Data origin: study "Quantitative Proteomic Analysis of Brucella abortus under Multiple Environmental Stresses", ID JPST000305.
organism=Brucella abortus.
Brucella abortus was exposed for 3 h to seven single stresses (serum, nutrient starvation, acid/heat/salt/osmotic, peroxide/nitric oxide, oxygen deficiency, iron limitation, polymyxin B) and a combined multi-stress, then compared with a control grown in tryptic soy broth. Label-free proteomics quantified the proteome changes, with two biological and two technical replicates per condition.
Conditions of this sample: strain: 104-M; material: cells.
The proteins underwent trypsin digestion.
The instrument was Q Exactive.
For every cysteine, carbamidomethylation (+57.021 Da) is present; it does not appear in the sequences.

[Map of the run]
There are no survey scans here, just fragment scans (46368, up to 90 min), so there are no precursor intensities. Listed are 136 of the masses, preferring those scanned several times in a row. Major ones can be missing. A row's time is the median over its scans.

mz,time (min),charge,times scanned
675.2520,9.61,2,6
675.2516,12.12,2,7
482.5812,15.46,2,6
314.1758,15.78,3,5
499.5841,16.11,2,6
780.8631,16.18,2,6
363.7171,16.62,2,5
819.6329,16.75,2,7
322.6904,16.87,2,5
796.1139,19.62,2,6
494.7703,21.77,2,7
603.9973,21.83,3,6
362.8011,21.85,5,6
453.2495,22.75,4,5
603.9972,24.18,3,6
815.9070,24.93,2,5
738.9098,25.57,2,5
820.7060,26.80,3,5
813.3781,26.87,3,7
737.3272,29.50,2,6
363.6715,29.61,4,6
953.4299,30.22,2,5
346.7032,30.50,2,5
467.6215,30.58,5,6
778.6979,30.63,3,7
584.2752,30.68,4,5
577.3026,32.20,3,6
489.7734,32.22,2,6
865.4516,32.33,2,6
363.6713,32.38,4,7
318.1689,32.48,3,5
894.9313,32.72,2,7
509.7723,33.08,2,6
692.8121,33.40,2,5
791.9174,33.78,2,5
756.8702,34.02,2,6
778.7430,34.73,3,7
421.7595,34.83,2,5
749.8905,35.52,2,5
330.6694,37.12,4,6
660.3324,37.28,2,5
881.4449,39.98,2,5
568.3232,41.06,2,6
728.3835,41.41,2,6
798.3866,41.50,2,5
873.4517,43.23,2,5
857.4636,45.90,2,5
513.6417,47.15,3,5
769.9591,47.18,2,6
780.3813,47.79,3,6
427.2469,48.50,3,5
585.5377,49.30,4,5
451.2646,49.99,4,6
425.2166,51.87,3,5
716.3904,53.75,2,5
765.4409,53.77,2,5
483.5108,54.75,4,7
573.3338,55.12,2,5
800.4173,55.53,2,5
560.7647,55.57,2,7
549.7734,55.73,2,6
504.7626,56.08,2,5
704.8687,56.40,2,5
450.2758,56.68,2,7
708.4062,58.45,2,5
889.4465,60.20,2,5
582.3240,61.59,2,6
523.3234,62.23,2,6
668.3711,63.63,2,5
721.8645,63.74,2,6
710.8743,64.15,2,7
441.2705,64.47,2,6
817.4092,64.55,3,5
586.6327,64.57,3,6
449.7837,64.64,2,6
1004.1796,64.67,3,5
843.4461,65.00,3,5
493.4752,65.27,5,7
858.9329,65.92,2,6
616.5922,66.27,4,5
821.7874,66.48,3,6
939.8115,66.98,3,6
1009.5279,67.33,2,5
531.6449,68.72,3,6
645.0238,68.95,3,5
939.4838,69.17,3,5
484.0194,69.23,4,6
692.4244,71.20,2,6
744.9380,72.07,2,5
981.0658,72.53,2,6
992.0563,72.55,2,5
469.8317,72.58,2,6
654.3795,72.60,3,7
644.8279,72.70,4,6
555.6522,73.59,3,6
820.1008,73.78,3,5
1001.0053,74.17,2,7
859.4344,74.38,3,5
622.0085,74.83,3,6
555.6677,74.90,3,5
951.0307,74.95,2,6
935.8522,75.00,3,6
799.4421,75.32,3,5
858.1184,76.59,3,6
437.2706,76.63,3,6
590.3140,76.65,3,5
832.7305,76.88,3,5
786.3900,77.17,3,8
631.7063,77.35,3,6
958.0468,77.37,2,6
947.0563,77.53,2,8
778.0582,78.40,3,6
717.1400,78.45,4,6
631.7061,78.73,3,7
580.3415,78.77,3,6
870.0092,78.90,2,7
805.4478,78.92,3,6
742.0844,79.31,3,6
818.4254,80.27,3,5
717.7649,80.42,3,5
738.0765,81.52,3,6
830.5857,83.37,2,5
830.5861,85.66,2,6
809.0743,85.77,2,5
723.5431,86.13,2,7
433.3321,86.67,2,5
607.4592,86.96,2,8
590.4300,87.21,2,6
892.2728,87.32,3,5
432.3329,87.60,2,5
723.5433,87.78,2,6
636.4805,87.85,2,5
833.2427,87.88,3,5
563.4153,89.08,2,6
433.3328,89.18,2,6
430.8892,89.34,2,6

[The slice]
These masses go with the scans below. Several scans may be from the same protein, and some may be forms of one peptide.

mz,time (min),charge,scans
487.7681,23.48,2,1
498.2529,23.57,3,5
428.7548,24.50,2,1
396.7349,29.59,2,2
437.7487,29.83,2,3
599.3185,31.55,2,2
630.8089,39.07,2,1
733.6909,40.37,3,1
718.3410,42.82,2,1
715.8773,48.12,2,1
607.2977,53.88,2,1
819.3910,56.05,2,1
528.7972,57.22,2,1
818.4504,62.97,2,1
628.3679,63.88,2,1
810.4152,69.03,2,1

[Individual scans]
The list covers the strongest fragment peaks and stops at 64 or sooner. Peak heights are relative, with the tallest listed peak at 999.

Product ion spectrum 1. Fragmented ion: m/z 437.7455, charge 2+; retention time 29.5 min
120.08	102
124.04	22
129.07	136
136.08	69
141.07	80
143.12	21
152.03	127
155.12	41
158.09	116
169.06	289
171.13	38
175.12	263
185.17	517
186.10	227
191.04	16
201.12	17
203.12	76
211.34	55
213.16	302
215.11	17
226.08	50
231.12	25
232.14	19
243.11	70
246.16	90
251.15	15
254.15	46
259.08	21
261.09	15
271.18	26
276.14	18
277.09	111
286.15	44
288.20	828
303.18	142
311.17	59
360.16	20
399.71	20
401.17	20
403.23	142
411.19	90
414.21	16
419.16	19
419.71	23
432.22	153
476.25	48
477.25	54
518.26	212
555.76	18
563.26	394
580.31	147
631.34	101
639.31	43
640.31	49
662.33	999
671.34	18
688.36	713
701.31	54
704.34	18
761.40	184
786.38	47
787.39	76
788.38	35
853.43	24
Match: IVVMEAGR (confidence 99%)
Protein: ABC transporter, ATP-binding/permease protein (BruAb2_0990, Q576R5)
Ion assignments: y1-NH3 158.09, y1 175.12, a2 185.17, y2-NH3 215.11, int VM 231.12, y2 232.14, int ME 261.09, y3-NH3 286.15, y3 303.18, int VME 360.16, y4-H2O 414.21, y4 432.22, y5 563.26, y6 662.33, y7 761.40

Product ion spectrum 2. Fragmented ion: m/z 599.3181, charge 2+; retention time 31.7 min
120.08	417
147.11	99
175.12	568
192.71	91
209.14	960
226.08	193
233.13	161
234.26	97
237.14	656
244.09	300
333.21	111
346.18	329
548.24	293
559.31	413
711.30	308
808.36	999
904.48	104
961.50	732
Match: HVGPFTPESVK (confidence 99%)
Protein: CycY, thiol:disulfide interchange protein, thioredoxin family (cycY, Q57FS3)
Ion assignments: F immonium 120.08, y1 147.11, a2 209.14, b2 237.14, y3 333.21, y5 559.31, y8 904.48, y9 961.50

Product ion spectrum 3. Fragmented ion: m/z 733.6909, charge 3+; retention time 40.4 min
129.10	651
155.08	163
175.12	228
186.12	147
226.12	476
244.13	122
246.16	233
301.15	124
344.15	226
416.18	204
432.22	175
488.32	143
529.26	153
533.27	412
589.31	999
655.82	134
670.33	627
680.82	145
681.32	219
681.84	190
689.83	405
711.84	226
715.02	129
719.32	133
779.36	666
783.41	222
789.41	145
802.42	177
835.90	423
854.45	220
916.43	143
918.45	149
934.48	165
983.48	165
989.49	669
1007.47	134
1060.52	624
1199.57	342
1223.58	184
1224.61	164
Match: GKDDIITEQSEEALHTGEAR (confidence 99%)
Protein: ABC transporter, ATP-binding/permease protein (BruAb2_0990, Q576R5)
Ion assignments: y1 175.12, b2 186.12, y2 246.16, b3 301.15, int DDI 344.15, b4 416.18, y4 432.22, b5 529.26, y5 533.27, y6 670.33, y14++ 779.36, y7 783.41, y15++ 835.90, y8 854.45, y9 983.48, y18++ 1007.47, y11 1199.57

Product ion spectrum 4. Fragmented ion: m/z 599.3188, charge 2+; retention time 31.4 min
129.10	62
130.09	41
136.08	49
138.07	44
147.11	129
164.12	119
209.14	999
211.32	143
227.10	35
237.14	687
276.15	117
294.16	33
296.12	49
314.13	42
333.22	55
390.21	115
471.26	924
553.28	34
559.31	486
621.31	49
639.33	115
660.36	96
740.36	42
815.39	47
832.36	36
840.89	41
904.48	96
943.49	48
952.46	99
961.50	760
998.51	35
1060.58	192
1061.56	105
Same precursor as scan 2 and at about the same time. The peaks in common include scan 2's b2, y1, y3, y5, y8 and y9.
Match: HVGPFTPESVK (confidence 99%)
Protein: CycY, thiol:disulfide interchange protein, thioredoxin family (cycY, Q57FS3)
Ion assignments: y1-H2O 129.10, y1-NH3 130.09, y1 147.11, a2 209.14, int PE 227.10, b2 237.14, b3-H2O 276.15, b3 294.16, int PES-H2O 296.12, int PES 314.13, y3 333.22, y5 559.31, b6-H2O 621.31, b6 639.33, y6 660.36, y8 904.48, y9-H2O 943.49, b9 952.46, y9 961.50, y10 1060.58

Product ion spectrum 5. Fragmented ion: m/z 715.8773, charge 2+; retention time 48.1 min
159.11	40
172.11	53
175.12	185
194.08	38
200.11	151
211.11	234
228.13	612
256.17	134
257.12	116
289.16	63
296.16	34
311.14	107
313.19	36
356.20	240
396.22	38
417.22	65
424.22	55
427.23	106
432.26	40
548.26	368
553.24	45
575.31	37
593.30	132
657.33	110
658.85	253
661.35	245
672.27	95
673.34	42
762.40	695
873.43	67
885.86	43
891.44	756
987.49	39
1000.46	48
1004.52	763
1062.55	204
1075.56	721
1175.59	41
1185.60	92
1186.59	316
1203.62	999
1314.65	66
Match: VQQALETIMQNR (confidence 99%)
Protein: ABC transporter, ATP-binding/permease protein (BruAb2_0990, Q576R5)
Ion assignments: y1 175.12, b2-NH3 211.11, b2 228.13, int QQ 257.12, y2 289.16, int QAL 313.19, b3 356.20, y3 417.22, b4 427.23, y4 548.26, y10-H2O++ 593.30, y11-H2O++ 657.33, y5 661.35, y6 762.40, y7-H2O 873.43, y7 891.44, y8-NH3 987.49, y8 1004.52, y9 1075.56, y10-H2O 1185.60, y10-NH3 1186.59, y10 1203.62, y11-NH3 1314.65

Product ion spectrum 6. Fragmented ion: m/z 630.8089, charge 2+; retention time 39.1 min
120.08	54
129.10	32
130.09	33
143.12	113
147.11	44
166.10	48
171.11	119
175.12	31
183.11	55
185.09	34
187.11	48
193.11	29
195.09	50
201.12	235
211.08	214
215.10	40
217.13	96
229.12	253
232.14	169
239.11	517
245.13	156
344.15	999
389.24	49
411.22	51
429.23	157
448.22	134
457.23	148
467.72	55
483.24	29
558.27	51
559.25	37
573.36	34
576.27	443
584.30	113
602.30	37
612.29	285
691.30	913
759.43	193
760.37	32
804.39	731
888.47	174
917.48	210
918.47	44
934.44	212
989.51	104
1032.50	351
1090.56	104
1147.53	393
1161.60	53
Match: IDDLIDQSEGR (confidence 99%)
Protein: ABC transporter, ATP-binding/permease protein (BruAb2_0990, Q576R5)
Ion assignments: y1 175.12, a2 201.12, b2 229.12, y2 232.14, b3 344.15, a4 429.23, y4 448.22, b4 457.23, y5-H2O 558.27, y5-NH3 559.25, y5 576.27, y6 691.30, y7 804.39, y9 1032.50, y10 1147.53

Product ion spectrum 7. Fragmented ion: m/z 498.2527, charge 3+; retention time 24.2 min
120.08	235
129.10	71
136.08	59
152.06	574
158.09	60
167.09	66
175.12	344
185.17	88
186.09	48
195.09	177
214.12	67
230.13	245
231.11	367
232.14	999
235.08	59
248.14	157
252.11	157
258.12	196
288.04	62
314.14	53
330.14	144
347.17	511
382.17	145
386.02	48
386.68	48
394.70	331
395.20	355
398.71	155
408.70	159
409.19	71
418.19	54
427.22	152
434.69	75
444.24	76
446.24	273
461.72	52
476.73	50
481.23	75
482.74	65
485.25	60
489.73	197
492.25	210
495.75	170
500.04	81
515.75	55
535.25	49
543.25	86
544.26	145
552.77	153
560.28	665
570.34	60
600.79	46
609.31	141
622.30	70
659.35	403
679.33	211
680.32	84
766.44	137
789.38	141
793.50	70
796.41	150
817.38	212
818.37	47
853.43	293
Match: unidentified

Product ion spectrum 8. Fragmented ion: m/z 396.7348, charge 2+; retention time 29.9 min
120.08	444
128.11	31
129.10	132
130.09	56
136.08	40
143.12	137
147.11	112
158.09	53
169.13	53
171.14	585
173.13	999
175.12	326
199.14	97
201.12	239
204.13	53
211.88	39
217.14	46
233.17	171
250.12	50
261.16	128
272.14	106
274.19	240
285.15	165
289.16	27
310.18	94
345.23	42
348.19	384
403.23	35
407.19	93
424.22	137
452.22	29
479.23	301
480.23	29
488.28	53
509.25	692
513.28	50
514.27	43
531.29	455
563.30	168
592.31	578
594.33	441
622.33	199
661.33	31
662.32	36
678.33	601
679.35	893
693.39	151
Match: VVGINYK (confidence 90%)
Protein: CycY, thiol:disulfide interchange protein, thioredoxin family (cycY, Q57FS3)
Ion assignments: y1-H2O 129.10, y1-NH3 130.09, Y immonium 136.08, y1 147.11, b2 199.14, y2 310.18, y3-NH3 407.19, y3 424.22, y5 594.33, y6 693.39

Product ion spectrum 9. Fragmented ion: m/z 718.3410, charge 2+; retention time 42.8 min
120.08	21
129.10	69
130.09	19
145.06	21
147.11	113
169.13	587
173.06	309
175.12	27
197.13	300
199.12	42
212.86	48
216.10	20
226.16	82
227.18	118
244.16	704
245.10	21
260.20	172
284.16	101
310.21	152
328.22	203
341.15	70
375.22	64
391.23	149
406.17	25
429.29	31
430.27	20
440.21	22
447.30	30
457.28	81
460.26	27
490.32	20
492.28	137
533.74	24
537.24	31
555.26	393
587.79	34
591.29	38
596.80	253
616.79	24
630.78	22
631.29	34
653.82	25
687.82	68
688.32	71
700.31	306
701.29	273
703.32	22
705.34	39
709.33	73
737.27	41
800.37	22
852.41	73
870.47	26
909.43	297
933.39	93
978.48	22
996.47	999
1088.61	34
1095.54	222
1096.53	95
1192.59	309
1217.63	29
Match: DGAPVSGFNSEDLK (confidence 99%)
Protein: CycY, thiol:disulfide interchange protein, thioredoxin family (cycY, Q57FS3)
Ion assignments: F immonium 120.08, y1-H2O 129.10, y1-NH3 130.09, a2 145.06, y1 147.11, int PV-CO 169.13, b2 173.06, int PV 197.13, a3 216.10, y2 260.20, int PVS 284.16, b4 341.15, y3 375.22, int SGFN 406.17, b5 440.21, y11-H2O++ 587.79, y5 591.29, y11++ 596.80, y6 705.34, precursor-H2O++ 709.33, y7 852.41, y8 909.43, y9 996.47, y10 1095.54, y11 1192.59

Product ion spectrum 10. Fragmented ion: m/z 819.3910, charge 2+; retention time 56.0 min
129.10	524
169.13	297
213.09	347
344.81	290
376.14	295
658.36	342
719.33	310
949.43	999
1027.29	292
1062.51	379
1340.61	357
Match: ISPDYLCMDGTIPR (confidence 90%)
Protein: GlcD, glycolate oxidase, subunit GlcD (glcD, Q579R5)
Ion assignments: int PD 213.09, y6 658.36, y12++ 719.33, y8 949.43, y9 1062.51, y11 1340.61

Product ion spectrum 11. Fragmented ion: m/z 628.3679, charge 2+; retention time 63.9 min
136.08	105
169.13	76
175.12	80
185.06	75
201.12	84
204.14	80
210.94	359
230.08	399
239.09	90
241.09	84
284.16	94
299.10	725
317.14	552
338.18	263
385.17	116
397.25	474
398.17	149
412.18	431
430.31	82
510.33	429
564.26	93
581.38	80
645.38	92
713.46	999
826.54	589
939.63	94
Match: DNSIIPSVLIGK (confidence 99%)
Protein: CycY, thiol:disulfide interchange protein, thioredoxin family (cycY, Q57FS3)
Ion assignments: int SI 201.12, y2 204.14, b2 230.08, int PSV 284.16, b3-H2O 299.10, int IPSV 397.25, b4-H2O 412.18, y4 430.31, int PSVLI 510.33, y7 713.46, y8 826.54, y9 939.63

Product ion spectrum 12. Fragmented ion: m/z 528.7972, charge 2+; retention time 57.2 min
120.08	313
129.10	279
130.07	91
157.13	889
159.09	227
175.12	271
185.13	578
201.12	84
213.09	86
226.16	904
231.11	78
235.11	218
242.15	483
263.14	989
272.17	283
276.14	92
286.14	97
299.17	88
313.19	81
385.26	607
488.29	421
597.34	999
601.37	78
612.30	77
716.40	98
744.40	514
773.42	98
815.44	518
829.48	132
Match: GALAFPDLPR (confidence 99%)
Protein: GlcD, glycolate oxidase, subunit GlcD (glcD, Q579R5)
Ion assignments: F immonium 120.08, int AL-CO 157.13, y1 175.12, int AL 185.13, int PD 213.09, b3 242.15, y2 272.17, y5++ 299.17, b4 313.19, y3 385.26, y5 597.34, y6 744.40, y7 815.44

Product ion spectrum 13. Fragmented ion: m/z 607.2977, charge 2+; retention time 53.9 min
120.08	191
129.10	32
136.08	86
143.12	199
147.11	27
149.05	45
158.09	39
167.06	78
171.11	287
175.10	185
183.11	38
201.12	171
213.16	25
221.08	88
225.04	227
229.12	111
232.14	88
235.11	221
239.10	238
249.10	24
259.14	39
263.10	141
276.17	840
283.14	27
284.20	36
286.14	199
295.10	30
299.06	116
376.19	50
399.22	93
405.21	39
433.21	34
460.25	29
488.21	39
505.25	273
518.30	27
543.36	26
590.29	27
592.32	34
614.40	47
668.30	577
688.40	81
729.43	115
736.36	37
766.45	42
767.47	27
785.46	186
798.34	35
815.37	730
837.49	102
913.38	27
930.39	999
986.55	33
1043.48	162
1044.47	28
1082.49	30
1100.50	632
Match: LGLDFYNDTR (confidence 99%)
Protein: ABC transporter, ATP-binding/permease protein (BruAb2_0990, Q576R5)
Ion assignments: F immonium 120.08, Y immonium 136.08, a2 143.12, y1-NH3 158.09, b2 171.11, int LD-CO 201.12, int LD 229.12, int DF-CO 235.11, y2-NH3 259.14, int DF 263.10, y2 276.17, b3 284.20, int GLD 286.14, int LDF 376.19, b4 399.22, int GLDF 433.21, y4-NH3 488.21, y4 505.25, y5 668.30, y6-NH3 798.34, y6 815.37, y7-NH3 913.38, y7 930.39, y8 1043.48, y9-H2O 1082.49, y9 1100.50

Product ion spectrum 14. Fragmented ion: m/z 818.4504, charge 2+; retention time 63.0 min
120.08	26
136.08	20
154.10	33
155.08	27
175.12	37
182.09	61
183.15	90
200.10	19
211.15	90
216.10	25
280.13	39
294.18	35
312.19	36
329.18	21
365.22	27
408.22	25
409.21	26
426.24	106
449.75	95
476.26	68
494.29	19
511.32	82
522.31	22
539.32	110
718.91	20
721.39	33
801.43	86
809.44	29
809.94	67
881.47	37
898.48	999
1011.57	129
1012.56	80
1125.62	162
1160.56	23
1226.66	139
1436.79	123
Match: QAPLTNLPPVEGLMR (confidence 99%)
Protein: CycY, thiol:disulfide interchange protein, thioredoxin family (cycY, Q57FS3)
Ion assignments: y1 175.12, b2-H2O 182.09, int PL-CO 183.15, b2 200.10, int PL 211.15, int TN 216.10, b3-NH3 280.13, int PPV 294.18, int PLT 312.19, int LTN 329.18, int PLTN 426.24, y8++ 449.75, y4 476.26, int PLTNL 539.32, y13++ 718.91, b7-NH3 721.39, y7 801.43, precursor-H2O++ 809.44, precursor-NH3++ 809.94, y8-NH3 881.47, y8 898.48, y9 1011.57, y10 1125.62, y11 1226.66, y13 1436.79

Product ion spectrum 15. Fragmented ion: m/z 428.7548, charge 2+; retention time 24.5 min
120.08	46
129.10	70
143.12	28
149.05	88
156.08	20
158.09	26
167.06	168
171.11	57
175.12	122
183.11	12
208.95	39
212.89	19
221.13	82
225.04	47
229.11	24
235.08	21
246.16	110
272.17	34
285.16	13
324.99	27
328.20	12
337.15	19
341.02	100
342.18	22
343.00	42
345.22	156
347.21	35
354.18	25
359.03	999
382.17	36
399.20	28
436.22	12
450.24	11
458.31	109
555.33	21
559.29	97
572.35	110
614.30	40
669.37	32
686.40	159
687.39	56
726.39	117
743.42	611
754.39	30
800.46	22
Match: IGNNLVAR (confidence 99%)
Protein: ABC transporter, ATP-binding/permease protein (BruAb2_0990, Q576R5)
Ion assignments: a2 143.12, y1-NH3 158.09, b2 171.11, y1 175.12, y2 246.16, b3 285.16, y3-NH3 328.20, int NNL 342.18, y3 345.22, b4-NH3 382.17, b4 399.20, y4 458.31, y5-NH3 555.33, y5 572.35, y6-NH3 669.37, y6 686.40, y7-NH3 726.39, y7 743.42

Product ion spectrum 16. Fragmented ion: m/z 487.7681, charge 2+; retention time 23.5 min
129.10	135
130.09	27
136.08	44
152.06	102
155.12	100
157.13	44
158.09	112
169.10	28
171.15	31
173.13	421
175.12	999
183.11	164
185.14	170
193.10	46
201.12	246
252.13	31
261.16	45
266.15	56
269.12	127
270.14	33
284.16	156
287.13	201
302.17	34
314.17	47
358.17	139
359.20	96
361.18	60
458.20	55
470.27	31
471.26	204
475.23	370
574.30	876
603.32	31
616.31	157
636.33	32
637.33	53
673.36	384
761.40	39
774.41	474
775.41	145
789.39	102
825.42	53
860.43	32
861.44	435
Match: LSTVVNADR (confidence 99%)
Protein: ABC transporter, ATP-binding/permease protein (BruAb2_0990, Q576R5)
Ion assignments: y1-NH3 158.09, a2 173.13, y1 175.12, b2-H2O 183.11, b3-H2O 284.16, b3 302.17, y3 361.18, y4-NH3 458.20, y4 475.23, y5 574.30, y6 673.36, y7 774.41, y8 861.44

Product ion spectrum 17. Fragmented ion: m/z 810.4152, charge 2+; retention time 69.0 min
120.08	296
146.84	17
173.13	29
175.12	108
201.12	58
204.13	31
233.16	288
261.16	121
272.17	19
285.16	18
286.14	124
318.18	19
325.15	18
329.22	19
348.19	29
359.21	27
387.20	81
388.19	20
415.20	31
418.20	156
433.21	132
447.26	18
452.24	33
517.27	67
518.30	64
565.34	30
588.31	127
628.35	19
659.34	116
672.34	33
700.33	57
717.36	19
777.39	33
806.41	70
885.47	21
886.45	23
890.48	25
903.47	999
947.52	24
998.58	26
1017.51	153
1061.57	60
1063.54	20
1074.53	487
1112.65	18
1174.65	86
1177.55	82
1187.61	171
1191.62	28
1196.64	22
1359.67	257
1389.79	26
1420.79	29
Match: FLGDLGNPFAAVGADR (confidence 99%)
Protein: CycY, thiol:disulfide interchange protein, thioredoxin family (cycY, Q57FS3)
Ion assignments: F immonium 120.08, y1 175.12, a2 233.16, b2 261.16, int LGN 285.16, int LGD 286.14, b3 318.18, int PFAA 387.20, b4-H2O 415.20, y4 418.20, b4 433.21, y9++ 452.24, y5 517.27, y6 588.31, y7 659.34, b7-NH3 700.33, b7 717.36, y8 806.41, y9-H2O 885.47, y9-NH3 886.45, y9 903.47, y10 1017.51, y11 1074.53, y12 1187.61, y14 1359.67

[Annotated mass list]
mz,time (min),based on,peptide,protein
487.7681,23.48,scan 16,LSTVVNADR,"ABC transporter, ATP-binding/permease protein (Q576R5)"
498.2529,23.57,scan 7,no label,-
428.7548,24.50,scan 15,IGNNLVAR,"ABC transporter, ATP-binding/permease protein (Q576R5)"
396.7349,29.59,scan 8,VVGINYK,cycY
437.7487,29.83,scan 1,IVVMEAGR,"ABC transporter, ATP-binding/permease protein (Q576R5)"
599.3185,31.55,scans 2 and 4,HVGPFTPESVK,cycY
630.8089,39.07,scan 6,IDDLIDQSEGR,"ABC transporter, ATP-binding/permease protein (Q576R5)"
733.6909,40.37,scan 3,GKDDIITEQSEEALHTGEAR,"ABC transporter, ATP-binding/permease protein (Q576R5)"
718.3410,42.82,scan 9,DGAPVSGFNSEDLK,cycY
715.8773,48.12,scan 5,VQQALETIMQNR,"ABC transporter, ATP-binding/permease protein (Q576R5)"
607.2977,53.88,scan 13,LGLDFYNDTR,"ABC transporter, ATP-binding/permease protein (Q576R5)"
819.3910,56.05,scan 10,ISPDYLCMDGTIPR,glcD
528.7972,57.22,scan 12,GALAFPDLPR,glcD
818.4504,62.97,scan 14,QAPLTNLPPVEGLMR,cycY
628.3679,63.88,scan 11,DNSIIPSVLIGK,cycY
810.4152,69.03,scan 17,FLGDLGNPFAAVGADR,cycY

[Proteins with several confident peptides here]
- Scans 1, 3, 5, 6, 13, 15 and 16: 7 peptides of ABC transporter, ATP-binding/permease protein (BruAb2_0990, Q576R5). These scans cover residues 102-109, 121-130, 240-250, 529-540, 549-565 and 592-611 of its 611 residues.
- Scans 2, 4, 8, 9, 11, 14 and 17: 6 peptides of CycY, thiol:disulfide interchange protein, thioredoxin family (cycY, Q57FS3). These scans cover residues 42-82, 120-126, 135-150 and 179-189 of its 203 residues.
- Scans 10 and 12: 2 peptides of GlcD, glycolate oxidase, subunit GlcD (glcD, Q579R5). These scans cover residues 346-359 and 488-497 of its 498 residues.